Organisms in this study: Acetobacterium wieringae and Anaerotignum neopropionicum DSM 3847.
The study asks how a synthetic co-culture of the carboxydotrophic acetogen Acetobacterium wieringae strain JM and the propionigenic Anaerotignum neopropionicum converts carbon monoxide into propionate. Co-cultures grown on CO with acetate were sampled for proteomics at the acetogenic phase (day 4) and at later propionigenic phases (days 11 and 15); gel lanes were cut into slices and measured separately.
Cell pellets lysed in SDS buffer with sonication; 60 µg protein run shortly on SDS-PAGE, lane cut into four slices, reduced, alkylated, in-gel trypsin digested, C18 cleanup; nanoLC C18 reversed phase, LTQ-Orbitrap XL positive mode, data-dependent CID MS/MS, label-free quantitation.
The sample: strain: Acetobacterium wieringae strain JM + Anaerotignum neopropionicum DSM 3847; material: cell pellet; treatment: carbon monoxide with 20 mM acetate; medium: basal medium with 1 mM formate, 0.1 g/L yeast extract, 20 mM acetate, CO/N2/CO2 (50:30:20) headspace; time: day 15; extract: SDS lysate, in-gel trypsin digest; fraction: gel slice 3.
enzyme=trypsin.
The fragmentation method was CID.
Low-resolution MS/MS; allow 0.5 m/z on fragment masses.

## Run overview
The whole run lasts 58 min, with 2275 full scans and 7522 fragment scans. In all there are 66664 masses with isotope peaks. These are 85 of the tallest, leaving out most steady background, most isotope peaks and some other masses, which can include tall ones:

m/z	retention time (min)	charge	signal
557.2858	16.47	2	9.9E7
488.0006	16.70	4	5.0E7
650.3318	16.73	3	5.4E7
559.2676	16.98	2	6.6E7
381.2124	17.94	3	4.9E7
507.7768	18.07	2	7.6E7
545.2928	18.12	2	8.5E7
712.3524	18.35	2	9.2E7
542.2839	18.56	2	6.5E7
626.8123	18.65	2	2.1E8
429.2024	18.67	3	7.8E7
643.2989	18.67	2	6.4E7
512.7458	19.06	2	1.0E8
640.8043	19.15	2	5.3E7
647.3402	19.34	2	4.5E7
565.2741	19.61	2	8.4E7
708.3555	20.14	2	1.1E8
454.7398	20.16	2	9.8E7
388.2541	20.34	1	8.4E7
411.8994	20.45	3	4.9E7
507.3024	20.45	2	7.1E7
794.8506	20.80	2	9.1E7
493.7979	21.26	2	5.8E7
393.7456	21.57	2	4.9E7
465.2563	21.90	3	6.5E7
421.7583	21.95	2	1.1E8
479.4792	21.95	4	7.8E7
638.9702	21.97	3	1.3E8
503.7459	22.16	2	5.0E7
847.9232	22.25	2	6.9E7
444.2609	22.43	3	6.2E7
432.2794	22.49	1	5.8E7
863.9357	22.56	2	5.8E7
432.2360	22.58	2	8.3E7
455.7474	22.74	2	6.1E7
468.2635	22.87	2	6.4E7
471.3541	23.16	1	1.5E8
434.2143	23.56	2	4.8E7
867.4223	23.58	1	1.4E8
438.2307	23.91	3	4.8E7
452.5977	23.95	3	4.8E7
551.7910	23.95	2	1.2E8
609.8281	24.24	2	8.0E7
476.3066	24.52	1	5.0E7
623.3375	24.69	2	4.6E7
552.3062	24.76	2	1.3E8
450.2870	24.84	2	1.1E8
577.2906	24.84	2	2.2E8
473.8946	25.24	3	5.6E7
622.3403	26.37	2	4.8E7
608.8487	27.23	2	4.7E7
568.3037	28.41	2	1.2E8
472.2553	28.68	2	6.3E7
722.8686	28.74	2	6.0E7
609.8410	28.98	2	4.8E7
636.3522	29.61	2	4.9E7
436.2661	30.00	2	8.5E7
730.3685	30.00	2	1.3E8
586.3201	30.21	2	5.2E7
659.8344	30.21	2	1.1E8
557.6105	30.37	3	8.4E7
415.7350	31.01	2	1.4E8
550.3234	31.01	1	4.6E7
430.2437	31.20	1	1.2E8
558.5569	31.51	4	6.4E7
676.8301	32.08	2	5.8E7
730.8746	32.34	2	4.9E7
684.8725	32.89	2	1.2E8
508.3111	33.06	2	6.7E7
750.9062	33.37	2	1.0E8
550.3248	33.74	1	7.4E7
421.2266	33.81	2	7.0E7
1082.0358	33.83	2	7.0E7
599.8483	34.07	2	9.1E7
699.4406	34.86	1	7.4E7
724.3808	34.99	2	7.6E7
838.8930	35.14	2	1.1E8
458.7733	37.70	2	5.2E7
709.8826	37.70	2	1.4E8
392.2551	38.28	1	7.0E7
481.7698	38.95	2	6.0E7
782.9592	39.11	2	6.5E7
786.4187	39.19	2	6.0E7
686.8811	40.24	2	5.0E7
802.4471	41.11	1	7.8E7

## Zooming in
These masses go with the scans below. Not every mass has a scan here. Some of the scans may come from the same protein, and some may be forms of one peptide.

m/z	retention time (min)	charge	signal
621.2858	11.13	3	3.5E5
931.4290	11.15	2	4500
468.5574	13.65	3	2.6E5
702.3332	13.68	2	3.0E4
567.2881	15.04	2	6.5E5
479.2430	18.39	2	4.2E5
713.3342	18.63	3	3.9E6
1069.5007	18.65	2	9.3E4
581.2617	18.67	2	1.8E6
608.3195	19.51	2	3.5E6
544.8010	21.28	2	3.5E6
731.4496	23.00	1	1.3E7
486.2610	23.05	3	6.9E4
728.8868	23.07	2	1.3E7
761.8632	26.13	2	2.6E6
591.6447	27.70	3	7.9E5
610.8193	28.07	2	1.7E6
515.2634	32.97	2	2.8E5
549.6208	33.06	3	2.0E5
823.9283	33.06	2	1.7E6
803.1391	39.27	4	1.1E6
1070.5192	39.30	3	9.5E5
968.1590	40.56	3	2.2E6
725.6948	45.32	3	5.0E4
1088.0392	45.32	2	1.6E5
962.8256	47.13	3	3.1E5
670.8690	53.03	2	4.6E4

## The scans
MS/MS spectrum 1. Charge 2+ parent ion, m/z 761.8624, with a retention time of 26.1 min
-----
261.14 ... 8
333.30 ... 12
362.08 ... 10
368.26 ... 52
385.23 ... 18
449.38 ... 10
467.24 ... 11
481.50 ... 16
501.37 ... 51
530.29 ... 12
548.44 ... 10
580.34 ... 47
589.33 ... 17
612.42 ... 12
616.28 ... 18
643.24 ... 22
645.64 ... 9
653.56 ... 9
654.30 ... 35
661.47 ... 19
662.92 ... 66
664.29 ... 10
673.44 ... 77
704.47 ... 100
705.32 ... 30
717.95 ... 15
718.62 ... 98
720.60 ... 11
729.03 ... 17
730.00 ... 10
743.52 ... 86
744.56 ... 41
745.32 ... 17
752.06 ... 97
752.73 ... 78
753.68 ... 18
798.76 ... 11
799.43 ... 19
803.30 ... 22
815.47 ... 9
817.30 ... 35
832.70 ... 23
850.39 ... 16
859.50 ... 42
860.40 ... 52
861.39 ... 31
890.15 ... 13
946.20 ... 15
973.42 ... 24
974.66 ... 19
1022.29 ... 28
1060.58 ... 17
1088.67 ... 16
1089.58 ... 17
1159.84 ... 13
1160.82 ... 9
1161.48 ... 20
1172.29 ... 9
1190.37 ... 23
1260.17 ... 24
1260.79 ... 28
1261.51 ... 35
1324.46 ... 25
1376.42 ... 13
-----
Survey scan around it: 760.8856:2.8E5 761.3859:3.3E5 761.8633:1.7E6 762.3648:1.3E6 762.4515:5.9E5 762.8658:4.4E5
Fragment annotation: y3 +GEK (333.30), y5 +PA (501.37), y6 +D (616.28), y7 +G (673.44), y8 +W (859.50), y9 +S (946.20), y10 +N (1060.58), y11 +T (1161.48), y12 +Y (1324.46), y12++ (662.92), b3 +VVY (362.08), b6 +TNS (664.29), b7 +W (850.39), b9 +GD (1022.29), b11 +PA (1190.37), b13 +GE (1376.42), precursor-H2O++ (752.73)
Proposed sequence: VVYTNSWGDPAGEK, probability 0.99

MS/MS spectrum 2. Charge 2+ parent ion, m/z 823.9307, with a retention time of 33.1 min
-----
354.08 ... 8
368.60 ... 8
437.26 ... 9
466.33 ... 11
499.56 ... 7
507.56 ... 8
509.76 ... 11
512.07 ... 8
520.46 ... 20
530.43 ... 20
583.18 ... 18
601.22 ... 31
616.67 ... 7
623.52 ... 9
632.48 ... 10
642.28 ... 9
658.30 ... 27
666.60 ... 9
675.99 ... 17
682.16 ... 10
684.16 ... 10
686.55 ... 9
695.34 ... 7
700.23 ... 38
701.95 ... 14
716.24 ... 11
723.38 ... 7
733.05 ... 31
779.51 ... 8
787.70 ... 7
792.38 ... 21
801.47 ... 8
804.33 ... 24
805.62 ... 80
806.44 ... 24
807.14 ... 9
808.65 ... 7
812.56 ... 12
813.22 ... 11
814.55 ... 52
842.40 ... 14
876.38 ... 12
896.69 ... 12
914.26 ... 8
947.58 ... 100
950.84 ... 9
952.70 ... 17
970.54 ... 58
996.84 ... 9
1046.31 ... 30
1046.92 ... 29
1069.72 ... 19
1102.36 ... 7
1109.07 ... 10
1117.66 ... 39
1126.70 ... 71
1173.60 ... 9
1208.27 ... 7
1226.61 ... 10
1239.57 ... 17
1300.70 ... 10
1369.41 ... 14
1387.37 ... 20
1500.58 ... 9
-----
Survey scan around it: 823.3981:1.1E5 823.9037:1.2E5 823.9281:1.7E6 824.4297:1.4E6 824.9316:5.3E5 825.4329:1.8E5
Fragment annotation: y6 (632.48), y7 +T (733.05), y9 +IT (947.58), y11 +AV (1117.66), b5 (530.43), b6 +A (601.22), b7 +V (700.23), b8 +I (813.22), b9 +T (914.26), b11 +TS (1102.36), b15 (1500.58), b5-H2O (512.07), b6-H2O (583.18), b7-H2O (682.16), precursor-H2O++ (814.55)
Proposed sequence: EGDEVAVITTSEGVIK, probability 0.99

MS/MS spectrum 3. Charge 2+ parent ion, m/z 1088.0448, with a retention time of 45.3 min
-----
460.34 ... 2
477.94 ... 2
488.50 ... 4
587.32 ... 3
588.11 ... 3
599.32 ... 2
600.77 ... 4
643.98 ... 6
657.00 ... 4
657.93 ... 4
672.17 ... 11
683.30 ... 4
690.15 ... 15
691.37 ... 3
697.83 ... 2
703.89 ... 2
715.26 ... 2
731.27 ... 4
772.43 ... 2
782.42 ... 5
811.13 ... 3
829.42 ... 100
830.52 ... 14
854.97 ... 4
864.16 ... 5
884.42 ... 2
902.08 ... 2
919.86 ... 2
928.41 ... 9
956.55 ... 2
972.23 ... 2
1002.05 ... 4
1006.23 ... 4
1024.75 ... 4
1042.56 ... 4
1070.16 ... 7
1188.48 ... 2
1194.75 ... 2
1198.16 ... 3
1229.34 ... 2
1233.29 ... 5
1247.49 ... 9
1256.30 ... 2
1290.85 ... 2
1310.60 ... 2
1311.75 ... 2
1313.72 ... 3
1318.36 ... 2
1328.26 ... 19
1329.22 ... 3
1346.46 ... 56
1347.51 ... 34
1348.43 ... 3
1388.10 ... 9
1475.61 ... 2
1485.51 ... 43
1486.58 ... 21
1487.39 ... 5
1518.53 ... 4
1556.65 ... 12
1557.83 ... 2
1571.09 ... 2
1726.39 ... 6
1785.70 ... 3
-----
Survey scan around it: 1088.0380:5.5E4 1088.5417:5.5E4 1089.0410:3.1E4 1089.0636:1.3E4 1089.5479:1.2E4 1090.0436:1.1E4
Fragment annotation: y7 (829.42), y8 +V (928.41), y13 (1485.51), y14 +A (1556.65), y18++ (1002.05), b7 (690.15), b12 (1247.49), b13 +V (1346.46), b17 (1785.70), y6-NH3 (715.26), y7-H2O (811.13), b7-H2O (672.17), y7 iso1 (830.52), b13 iso1 (1347.51), y13 iso1 (1486.58), y14 iso1 (1557.83)
Proposed sequence: DGYIGLAPMTDLVPQDVQDK, probability 0.90

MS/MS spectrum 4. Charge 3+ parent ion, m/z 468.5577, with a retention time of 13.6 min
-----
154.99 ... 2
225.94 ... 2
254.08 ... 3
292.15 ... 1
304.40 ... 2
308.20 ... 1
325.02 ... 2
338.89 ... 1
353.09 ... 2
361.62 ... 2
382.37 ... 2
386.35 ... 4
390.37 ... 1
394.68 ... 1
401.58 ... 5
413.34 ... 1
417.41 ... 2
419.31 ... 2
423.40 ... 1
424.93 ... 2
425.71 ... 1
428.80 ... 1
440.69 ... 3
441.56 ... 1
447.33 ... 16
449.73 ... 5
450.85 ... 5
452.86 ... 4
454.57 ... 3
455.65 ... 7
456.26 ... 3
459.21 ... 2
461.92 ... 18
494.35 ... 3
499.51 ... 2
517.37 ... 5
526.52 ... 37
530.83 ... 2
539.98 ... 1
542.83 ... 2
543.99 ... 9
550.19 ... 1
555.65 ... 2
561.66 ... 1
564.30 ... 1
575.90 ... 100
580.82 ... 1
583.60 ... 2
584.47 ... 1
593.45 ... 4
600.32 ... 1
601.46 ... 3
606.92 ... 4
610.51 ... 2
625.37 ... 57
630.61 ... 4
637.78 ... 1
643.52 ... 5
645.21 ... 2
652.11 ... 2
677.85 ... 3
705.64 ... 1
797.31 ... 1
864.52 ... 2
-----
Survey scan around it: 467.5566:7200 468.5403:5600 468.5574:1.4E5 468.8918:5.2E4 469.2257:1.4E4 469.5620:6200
Fragment annotation: y3 +M[+15.9949]ER (450.85), y4 +R (606.92), y7++ +EAD (461.92), y8++ +E (526.52), y9++ +V (575.90), y10++ +V (625.37), b2 +GP (154.99), b3 +V (254.08), b4 +V (353.09)
Proposed sequence: GPVVEEADRM[+15.9949]ER, probability 0.99

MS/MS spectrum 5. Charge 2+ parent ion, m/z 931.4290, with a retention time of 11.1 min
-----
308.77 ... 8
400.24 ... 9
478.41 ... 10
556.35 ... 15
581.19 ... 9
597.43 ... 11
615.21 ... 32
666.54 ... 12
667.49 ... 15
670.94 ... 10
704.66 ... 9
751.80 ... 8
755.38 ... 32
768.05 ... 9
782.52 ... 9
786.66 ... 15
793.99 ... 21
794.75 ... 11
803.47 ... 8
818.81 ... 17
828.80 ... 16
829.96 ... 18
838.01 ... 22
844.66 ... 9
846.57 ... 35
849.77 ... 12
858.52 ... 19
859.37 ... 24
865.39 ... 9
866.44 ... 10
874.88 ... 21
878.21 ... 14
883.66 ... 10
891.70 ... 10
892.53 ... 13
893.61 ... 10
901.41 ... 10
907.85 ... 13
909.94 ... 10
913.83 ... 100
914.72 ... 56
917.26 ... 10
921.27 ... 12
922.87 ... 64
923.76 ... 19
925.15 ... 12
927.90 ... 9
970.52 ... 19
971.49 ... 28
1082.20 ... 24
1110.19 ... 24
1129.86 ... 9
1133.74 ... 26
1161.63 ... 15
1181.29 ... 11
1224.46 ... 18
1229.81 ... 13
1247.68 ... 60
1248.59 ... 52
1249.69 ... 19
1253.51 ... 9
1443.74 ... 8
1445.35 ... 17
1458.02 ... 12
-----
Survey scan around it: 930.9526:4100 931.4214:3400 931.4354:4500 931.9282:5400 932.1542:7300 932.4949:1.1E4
Fragment annotation: y5 (556.35), y7 +AQ (755.38), y8 +Q (883.66), y9 +S (970.52), y10 +Y (1133.74), y12 +GG (1247.68), y16++ (846.57), y17++ +G (874.88), b6 (615.21), b9 +GGY (892.53), b14 (1443.74), y8-H2O (865.39), b6-H2O (597.43), precursor-H2O++ (922.87), y12 iso1 (1248.59)
Proposed sequence: IGSQNDGGYSQAQHNGTK, probability 0.99

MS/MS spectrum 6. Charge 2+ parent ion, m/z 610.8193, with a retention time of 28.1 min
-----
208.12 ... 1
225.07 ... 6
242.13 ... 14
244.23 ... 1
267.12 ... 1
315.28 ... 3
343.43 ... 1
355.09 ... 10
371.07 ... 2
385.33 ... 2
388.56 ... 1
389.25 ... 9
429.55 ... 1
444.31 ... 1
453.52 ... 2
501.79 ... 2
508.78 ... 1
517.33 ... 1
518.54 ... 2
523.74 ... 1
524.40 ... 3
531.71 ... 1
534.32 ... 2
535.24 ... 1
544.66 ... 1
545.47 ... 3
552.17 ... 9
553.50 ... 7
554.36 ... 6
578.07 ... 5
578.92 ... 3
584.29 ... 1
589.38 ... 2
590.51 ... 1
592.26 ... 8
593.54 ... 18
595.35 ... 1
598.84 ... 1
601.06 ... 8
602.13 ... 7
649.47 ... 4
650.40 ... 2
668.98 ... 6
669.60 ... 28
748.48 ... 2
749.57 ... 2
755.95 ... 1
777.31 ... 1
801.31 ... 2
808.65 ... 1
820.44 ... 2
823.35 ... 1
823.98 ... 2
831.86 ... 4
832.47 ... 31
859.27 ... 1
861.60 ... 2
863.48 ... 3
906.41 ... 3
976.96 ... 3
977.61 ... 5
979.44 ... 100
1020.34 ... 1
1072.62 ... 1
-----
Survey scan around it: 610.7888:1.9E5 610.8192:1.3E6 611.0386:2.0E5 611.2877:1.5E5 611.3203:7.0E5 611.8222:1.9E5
Fragment annotation: y3 +APK (315.28), y6 +PQE (669.60), y7 +Y (832.47), y8 +F (979.44), b2 +LQ (242.13), b3 +F (389.25), b4 +Y (552.17), b5 +P (649.47), b7 +QE (906.41), b8 +A (977.61), b2-NH3 (225.07), a4 (524.40), b5 iso1 (650.40)
Proposed sequence: LQFYPQEAPK, probability 0.99

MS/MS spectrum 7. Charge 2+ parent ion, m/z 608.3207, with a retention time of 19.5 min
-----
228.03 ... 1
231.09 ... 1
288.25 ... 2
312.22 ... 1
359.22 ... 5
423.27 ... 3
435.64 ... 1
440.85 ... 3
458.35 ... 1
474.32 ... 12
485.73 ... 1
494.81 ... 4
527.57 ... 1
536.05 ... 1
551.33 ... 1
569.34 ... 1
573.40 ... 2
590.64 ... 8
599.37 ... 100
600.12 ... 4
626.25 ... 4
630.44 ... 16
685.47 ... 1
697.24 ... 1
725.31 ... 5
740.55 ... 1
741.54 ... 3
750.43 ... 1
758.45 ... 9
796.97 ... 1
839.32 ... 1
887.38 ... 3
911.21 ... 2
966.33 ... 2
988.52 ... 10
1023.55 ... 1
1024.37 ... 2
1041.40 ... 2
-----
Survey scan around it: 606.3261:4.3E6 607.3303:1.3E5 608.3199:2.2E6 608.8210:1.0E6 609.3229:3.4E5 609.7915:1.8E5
Fragment annotation: y2 +IR (288.25), y3 +A (359.22), y4 +D (474.32), y5 +V (573.40), y6 +G (630.44), y7 +Q (758.45), y8 +E (887.38), y9 +T (988.52), y9++ (494.81), y7-NH3 (741.54), b6-NH3 (626.25), b7-NH3 (725.31), b10-NH3 (1024.37), precursor-H2O++ (599.37)
Proposed sequence: QVTEQGVDAIR, probability 0.99

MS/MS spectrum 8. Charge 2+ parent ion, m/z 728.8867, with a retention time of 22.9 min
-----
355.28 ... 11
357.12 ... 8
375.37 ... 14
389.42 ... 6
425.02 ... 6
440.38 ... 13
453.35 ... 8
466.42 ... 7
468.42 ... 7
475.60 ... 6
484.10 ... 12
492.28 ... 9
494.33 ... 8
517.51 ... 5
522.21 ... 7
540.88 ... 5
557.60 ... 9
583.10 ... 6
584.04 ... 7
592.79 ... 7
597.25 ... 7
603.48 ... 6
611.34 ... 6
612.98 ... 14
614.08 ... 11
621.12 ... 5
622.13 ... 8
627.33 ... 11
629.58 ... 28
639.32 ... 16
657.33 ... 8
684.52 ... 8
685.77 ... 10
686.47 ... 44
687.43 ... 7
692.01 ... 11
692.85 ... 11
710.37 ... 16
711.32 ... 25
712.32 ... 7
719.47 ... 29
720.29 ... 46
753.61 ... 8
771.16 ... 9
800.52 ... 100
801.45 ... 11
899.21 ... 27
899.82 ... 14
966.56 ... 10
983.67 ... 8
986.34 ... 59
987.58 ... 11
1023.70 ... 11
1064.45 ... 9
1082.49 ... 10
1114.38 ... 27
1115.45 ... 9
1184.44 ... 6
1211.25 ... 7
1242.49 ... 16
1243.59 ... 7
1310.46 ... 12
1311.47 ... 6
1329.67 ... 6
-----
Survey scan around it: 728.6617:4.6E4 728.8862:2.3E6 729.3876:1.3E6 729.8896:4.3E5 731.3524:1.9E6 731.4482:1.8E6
Fragment annotation: y6 (686.47), y7 +N (800.52), y8 +V (899.21), y9 +S (986.34), y10 +Q (1114.38), y10++ (557.60), y12 +GA (1242.49), b7 (657.33), b8 +N (771.16), b11 +PDV (1082.49), b13 +EV (1310.46), y3-H2O (357.12), b7-H2O (639.32), b11-H2O (1064.45), y6 iso1 (687.43), y7 iso1 (801.45), y10 iso1 (1115.45), y12 iso1 (1243.59), b13 iso1 (1311.47)
Proposed sequence: TLGAQSVNPDVEVK, probability 0.99

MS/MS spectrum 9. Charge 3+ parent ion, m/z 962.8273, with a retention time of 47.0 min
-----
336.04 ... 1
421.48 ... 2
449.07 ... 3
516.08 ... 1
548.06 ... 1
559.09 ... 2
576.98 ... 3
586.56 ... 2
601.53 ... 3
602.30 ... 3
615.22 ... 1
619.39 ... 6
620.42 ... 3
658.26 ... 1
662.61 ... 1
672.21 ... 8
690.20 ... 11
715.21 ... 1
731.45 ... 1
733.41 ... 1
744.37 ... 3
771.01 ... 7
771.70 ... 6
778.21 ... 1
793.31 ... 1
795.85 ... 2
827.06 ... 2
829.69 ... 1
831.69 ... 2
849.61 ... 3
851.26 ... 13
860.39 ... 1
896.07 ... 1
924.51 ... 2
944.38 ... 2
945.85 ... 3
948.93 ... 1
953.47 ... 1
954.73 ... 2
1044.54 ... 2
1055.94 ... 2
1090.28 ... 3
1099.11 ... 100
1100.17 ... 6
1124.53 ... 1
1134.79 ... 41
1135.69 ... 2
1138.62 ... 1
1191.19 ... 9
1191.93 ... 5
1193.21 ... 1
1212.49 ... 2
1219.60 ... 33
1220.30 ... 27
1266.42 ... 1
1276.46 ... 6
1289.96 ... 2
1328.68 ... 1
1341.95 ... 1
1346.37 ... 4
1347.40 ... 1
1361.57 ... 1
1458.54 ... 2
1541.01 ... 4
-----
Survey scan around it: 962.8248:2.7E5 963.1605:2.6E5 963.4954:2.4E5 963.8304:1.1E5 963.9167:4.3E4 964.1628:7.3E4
Fragment annotation: y14 (1541.01), y14++ (771.01), y20++ (1099.11), y21++ +A (1134.79), y22++ +L (1191.19), y23++ +G (1219.60), y24++ +I (1276.46), y24+++ (851.26), b4 (449.07), b6 +GL (619.39), b7 +A (690.20), y20-H2O++ (1090.28), b7-H2O (672.21), b6 iso1 (620.42)
Proposed sequence: DGYIGLAPMTDLVPQDVQDKVNEVAAK, probability 0.90

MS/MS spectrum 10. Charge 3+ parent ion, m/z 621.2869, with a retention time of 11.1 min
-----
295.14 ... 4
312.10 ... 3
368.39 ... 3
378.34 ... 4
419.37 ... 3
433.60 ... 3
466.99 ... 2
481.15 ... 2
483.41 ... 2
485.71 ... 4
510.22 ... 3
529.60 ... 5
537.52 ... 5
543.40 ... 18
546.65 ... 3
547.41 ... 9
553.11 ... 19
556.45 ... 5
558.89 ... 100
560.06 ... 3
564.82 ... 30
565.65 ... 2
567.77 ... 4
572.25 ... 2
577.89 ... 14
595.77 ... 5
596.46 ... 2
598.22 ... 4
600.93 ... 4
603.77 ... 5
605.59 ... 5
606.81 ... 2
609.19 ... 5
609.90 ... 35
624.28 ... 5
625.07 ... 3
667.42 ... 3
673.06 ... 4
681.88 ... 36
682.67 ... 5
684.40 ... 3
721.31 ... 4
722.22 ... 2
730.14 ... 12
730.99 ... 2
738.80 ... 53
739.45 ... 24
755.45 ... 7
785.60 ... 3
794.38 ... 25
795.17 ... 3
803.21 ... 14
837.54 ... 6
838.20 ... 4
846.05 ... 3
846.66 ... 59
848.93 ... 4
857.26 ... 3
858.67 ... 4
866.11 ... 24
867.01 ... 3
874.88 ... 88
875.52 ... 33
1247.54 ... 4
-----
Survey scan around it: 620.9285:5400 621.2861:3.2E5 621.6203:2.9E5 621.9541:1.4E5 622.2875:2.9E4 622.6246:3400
Same neutral mass as scan 5, at another charge and at about the same time. The peaks in common include scan 5's y5, y7, y12, y16++ and y17++.
Fragment annotation: y4 (419.37), y5 +H (556.45), y6 +Q (684.40), y7 +A (755.45), y9++ +SQ (485.71), y11++ +GY (595.77), y12 +G (1247.54), y12++ (624.28), y13++ +D (681.88), y14++ +N (738.80), y15++ +Q (803.21), y16++ +S (846.66), y16+++ (564.82), y17++ +G (874.88), y17-H2O++ (866.11), b6-NH3 (598.22), y14-H2O++ or y14-NH3++ (730.14)
Proposed sequence: IGSQNDGGYSQAQHNGTK, probability 0.99

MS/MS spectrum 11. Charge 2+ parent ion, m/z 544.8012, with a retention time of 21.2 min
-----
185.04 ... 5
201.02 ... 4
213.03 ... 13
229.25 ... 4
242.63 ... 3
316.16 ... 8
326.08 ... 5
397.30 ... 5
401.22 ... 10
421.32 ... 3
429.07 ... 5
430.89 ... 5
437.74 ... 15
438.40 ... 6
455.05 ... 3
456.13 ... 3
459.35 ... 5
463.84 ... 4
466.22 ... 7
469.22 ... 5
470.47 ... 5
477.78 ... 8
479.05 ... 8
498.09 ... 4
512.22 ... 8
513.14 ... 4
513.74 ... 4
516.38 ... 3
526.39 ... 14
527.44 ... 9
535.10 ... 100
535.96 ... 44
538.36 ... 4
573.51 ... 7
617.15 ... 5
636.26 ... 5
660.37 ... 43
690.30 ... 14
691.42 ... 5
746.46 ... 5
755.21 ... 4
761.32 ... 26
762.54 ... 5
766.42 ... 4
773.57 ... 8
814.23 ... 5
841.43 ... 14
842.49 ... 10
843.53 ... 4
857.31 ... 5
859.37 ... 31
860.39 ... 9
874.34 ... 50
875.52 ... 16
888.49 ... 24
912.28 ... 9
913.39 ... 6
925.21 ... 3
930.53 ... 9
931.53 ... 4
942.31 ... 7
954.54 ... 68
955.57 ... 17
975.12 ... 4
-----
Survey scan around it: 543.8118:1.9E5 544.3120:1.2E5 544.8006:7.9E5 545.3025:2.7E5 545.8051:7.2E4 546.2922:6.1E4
Fragment annotation: y4 (459.35), y6 +SN (660.37), y7 +I (773.57), y8 +D (888.49), b2 +LS (201.02), b3 +D (316.16), b5 +IS (516.38), a4 (401.22)
Proposed sequence: LSDISNAIQK, probability 0.99

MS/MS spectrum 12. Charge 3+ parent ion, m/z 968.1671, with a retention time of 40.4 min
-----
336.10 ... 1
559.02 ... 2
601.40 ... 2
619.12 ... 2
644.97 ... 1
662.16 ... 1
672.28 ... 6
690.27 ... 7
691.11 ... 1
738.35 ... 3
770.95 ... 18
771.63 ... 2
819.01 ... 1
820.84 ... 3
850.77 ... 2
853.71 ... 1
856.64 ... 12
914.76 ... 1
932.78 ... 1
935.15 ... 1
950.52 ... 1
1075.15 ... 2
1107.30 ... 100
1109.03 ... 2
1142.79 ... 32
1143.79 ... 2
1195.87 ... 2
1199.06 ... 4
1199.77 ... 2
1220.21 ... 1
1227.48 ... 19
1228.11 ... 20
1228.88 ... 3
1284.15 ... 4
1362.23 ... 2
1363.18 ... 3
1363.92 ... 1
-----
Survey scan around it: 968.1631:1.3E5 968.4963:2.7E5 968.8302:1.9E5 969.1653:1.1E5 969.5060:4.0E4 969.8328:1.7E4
Compared with scan 9, this peptide measures about 16.02 Da heavier. Recurring here: scan 9's b7 and y14++. Moved by the same mass, divided by the ion's charge: that scan's y20++ to 1107.30, y21++ to 1142.79, y22++ to 1199.06, y23++ to 1228.11, y24++ to 1284.15.
Fragment annotation: y14++ (770.95), y15++ +V (820.84), y20++ (1107.30), y20+++ (738.35), y21++ +A (1142.79), y22++ +L (1199.06), y23++ +G (1228.11), y24++ +I (1284.15), y24+++ (856.64), b7 (690.27), b7-H2O (672.28), b7 iso1 (691.11)
Proposed sequence: DGYIGLAPM[+15.9949]TDLVPQDVQDKVNEVAAK, probability 0.90

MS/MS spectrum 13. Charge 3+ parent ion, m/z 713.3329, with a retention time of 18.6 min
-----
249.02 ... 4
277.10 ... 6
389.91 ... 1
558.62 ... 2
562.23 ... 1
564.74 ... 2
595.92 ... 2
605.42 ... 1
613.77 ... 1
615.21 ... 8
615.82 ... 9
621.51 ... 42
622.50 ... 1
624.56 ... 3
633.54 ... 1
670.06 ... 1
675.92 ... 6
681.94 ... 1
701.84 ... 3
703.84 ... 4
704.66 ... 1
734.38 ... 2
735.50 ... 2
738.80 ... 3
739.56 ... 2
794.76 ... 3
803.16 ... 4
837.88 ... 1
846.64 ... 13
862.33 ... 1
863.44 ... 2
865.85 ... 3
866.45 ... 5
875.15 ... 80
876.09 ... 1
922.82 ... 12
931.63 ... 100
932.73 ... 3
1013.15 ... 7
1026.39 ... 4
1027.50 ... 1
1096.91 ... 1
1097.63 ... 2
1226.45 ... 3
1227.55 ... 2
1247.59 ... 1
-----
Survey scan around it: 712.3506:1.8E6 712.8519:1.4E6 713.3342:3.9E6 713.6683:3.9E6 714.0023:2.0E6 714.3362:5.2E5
Compared with scan 5, this peptide measures about 276.13 Da heavier. The peaks in common include that scan's y12, y16++ and y17++.
Fragment annotation: y11++ (595.92), y12 +G (1247.59), y12++ (624.56), y14++ +ND (738.80), y15++ +Q (803.16), y16++ +S (846.64), y17++ +G (875.15), y18++ +I (931.63), y18+++ (621.51), y19++ +Y (1013.15), y19+++ (675.92), b2 +IY (277.10), y12-H2O++ (615.21), y17-H2O++ (865.85), a2 (249.02), y18-H2O++ or y18-NH3++ (922.82)
Proposed sequence: IYIGSQNDGGYSQAQHNGTK, probability 0.90

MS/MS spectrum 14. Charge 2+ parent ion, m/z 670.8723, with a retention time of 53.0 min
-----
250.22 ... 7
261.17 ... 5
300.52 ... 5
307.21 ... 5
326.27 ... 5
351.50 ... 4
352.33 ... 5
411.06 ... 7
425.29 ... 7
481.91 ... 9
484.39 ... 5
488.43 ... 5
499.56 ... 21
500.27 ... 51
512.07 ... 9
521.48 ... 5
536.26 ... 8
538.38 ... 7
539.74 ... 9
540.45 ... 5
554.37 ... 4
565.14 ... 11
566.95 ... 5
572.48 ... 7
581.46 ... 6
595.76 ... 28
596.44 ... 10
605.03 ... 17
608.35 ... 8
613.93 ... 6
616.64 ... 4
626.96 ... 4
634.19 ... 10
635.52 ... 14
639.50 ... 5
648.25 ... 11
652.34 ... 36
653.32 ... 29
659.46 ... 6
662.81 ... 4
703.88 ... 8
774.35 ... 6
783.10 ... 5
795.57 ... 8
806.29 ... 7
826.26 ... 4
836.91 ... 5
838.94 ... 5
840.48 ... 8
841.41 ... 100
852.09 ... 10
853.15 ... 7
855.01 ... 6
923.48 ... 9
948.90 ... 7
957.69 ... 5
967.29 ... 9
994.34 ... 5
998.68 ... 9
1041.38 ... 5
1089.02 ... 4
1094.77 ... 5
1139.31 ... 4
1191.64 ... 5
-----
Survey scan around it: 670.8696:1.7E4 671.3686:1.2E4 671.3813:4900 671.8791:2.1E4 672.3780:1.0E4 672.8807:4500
Fragment annotation: y2 +EL (261.17), y7 (841.41), b5 (500.27), b9 (967.29), b11-H2O (1191.64)
Proposed sequence: IDASIPQEILEL, probability 0.35; none of these, probability 0.65

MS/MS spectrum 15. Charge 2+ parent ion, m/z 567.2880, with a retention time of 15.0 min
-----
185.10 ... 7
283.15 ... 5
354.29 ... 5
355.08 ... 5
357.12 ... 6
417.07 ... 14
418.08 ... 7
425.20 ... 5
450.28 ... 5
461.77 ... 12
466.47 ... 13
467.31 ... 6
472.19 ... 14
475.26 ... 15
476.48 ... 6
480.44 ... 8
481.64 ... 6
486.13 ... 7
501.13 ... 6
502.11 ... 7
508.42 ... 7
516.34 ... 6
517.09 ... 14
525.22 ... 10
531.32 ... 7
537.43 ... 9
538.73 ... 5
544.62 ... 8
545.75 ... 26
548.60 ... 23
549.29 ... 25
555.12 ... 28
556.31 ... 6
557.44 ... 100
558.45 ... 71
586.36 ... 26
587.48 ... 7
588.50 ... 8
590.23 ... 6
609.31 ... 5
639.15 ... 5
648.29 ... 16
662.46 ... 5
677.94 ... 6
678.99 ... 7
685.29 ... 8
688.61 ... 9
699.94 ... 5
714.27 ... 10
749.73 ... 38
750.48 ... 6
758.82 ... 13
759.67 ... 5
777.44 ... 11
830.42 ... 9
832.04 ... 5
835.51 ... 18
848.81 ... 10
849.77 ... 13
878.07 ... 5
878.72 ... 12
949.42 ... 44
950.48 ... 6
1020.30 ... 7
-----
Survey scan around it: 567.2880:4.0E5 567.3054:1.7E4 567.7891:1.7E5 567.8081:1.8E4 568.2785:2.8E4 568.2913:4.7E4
Fragment annotation: y5 (549.29), y6 +V (648.29), y7 +E (777.44), y9 +AT (949.42), y9++ (475.26), b2 +IA (185.10), b4 +AT (357.12), b5 +E (486.13), y5-H2O (531.32), y9-H2O++ (466.47), y9 iso1 (950.48)
Proposed sequence: IAATEVDAESK, probability 0.99

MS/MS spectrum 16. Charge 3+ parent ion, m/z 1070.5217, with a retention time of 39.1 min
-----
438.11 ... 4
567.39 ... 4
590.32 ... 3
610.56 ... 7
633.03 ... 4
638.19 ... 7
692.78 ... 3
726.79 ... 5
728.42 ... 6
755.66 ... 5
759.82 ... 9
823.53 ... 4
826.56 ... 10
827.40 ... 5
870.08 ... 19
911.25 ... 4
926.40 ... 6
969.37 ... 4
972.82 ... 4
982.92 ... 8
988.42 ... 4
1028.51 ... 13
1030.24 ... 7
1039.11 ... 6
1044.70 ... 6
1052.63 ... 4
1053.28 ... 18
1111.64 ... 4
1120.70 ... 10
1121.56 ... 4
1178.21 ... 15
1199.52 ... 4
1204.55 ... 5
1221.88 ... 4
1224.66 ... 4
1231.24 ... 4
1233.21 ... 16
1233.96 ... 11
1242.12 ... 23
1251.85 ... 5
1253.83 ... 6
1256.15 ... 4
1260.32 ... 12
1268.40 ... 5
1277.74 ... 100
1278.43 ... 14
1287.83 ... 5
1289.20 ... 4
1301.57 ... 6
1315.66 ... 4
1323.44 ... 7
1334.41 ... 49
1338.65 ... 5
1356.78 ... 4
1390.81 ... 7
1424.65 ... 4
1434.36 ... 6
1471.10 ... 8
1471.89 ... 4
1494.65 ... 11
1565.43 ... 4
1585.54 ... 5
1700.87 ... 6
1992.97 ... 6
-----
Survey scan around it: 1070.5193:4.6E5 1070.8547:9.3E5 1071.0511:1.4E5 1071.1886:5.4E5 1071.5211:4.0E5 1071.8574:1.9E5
Fragment annotation: y11 (1028.51), y14 +DSA (1301.57), y16++ +HA (755.66), y18++ +TQ (870.08), y19++ +I (926.40), y20++ +I (982.92), y22++ +C[+57.0215]D (1120.70), y23++ +D (1178.21), y24++ +Q (1242.12), y25++ +A (1277.74), y26++ +L (1334.41), y27++ +L (1390.81), y28++ +S (1434.36), b16 (1700.87), b25++ (1289.20), b28++ +AAE (1424.65), y8-H2O (728.42), y24-NH3++ (1233.96), b26-H2O++ (1315.66), b30-H2O++ (1494.65)
Proposed sequence: AAAESLLAQDC[+57.0215]DIITQHADSAGPQLAAESAGK, probability 0.99

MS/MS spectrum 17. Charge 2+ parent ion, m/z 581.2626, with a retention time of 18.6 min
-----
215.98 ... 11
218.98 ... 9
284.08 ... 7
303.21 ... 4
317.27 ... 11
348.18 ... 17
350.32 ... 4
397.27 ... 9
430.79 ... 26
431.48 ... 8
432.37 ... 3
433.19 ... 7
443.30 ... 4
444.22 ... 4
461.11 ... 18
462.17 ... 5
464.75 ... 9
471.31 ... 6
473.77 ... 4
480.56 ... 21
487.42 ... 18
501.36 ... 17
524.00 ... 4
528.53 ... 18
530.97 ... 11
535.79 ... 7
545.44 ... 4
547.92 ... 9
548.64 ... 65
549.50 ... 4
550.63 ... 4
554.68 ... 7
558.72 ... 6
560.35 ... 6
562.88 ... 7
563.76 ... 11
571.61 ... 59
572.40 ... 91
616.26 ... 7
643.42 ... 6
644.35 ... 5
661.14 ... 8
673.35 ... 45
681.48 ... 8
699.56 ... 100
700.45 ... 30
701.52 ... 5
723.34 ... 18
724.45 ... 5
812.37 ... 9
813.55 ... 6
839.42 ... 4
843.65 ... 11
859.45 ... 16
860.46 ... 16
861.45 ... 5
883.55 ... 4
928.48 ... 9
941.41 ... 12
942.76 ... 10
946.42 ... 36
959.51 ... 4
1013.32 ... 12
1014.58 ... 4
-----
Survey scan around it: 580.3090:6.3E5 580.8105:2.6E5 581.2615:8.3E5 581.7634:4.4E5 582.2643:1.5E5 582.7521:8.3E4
Against scan 1, this peptide measures about 361.20 Da lighter. Shared peaks include that scan's y5, y6, y7, y8 and y9. Shifted by that mass: scan 1's b6 to 303.21 (b3 here).
Fragment annotation: y5 (501.36), y6 +D (616.26), y7 +G (673.35), y8 +W (859.45), y9 +S (946.42), y9++ (473.77), y10++ +N (530.97), b2 +TN (215.98), b3 +S (303.21), y9-H2O (928.48), y9-H2O++ (464.75), b4-H2O (471.31), b6-H2O (643.42), b8-NH3 (812.37), precursor-H2O++ (572.40), b8-NH3 iso1 (813.55)
Proposed sequence: TNSWGDPAGEK, probability 0.99

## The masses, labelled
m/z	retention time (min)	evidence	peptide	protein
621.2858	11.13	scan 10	IGSQNDGGYSQAQHNGTK	Purine-binding protein (A0A136WJ53)
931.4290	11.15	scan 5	IGSQNDGGYSQAQHNGTK	Purine-binding protein (A0A136WJ53)
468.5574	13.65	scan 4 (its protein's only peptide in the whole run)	GPVVEEADRM[+15.9949]ER	alaA (rests on one peptide)
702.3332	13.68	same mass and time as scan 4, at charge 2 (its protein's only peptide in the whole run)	GPVVEEADRM[+15.9949]ER	alaA (rests on one peptide)
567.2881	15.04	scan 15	IAATEVDAESK	Peptidyl-prolyl cis-trans isomerase (A0A136WBY2)
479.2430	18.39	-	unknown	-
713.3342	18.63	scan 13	IYIGSQNDGGYSQAQHNGTK	Purine-binding protein (A0A136WJ53)
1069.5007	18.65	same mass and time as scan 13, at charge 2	IYIGSQNDGGYSQAQHNGTK	Purine-binding protein (A0A136WJ53)
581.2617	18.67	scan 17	TNSWGDPAGEK	Purine-binding protein (A0A136WJ53)
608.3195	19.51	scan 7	QVTEQGVDAIR	Peptidyl-prolyl cis-trans isomerase (A0A136WBY2)
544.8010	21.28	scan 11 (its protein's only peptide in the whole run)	LSDISNAIQK	map (rests on one peptide)
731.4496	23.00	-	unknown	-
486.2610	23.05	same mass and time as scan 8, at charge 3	TLGAQSVNPDVEVK	Purine-binding protein (A0A136WJ53)
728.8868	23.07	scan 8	TLGAQSVNPDVEVK	Purine-binding protein (A0A136WJ53)
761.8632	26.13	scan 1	VVYTNSWGDPAGEK	Purine-binding protein (A0A136WJ53)
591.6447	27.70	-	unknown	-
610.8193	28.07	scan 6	LQFYPQEAPK	Peptidyl-prolyl cis-trans isomerase (A0A136WBY2)
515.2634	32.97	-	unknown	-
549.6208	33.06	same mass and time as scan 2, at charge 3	EGDEVAVITTSEGVIK	Peptidyl-prolyl cis-trans isomerase (A0A136WBY2)
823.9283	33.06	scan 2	EGDEVAVITTSEGVIK	Peptidyl-prolyl cis-trans isomerase (A0A136WBY2)
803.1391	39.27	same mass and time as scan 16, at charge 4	AAAESLLAQDC[+57.0215]DIITQHADSAGPQLAAESAGK	Purine-binding protein (A0A136WJ53)
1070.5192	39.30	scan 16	AAAESLLAQDC[+57.0215]DIITQHADSAGPQLAAESAGK	Purine-binding protein (A0A136WJ53)
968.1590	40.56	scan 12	DGYIGLAPM[+15.9949]TDLVPQDVQDKVNEVAAK	Purine-binding protein (A0A136WJ53)
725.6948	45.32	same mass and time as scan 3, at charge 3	DGYIGLAPMTDLVPQDVQDK	Purine-binding protein (A0A136WJ53)
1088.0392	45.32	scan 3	DGYIGLAPMTDLVPQDVQDK	Purine-binding protein (A0A136WJ53)
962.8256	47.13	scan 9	DGYIGLAPMTDLVPQDVQDKVNEVAAK	Purine-binding protein (A0A136WJ53)
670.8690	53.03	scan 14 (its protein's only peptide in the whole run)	IDASIPQEILEL (only a guess)	rimM, if the peptide is right (rests on one peptide)

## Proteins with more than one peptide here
- Scans 1, 3, 5, 8, 9, 10, 12, 13, 16 and 17: 8 peptides of Purine-binding protein (CLNEO_05690, A0A136WJ53, Anaerotignum neopropionicum). These scans cover residues 50-69, 191-250 and 302-328 of its 376 residues.
- Scans 2, 6, 7 and 15: 4 peptides of Peptidyl-prolyl cis-trans isomerase (CLNEO_25300, A0A136WBY2, Anaerotignum neopropionicum). These scans cover residues 53-78, 162-172 and 237-247 of its 267 residues.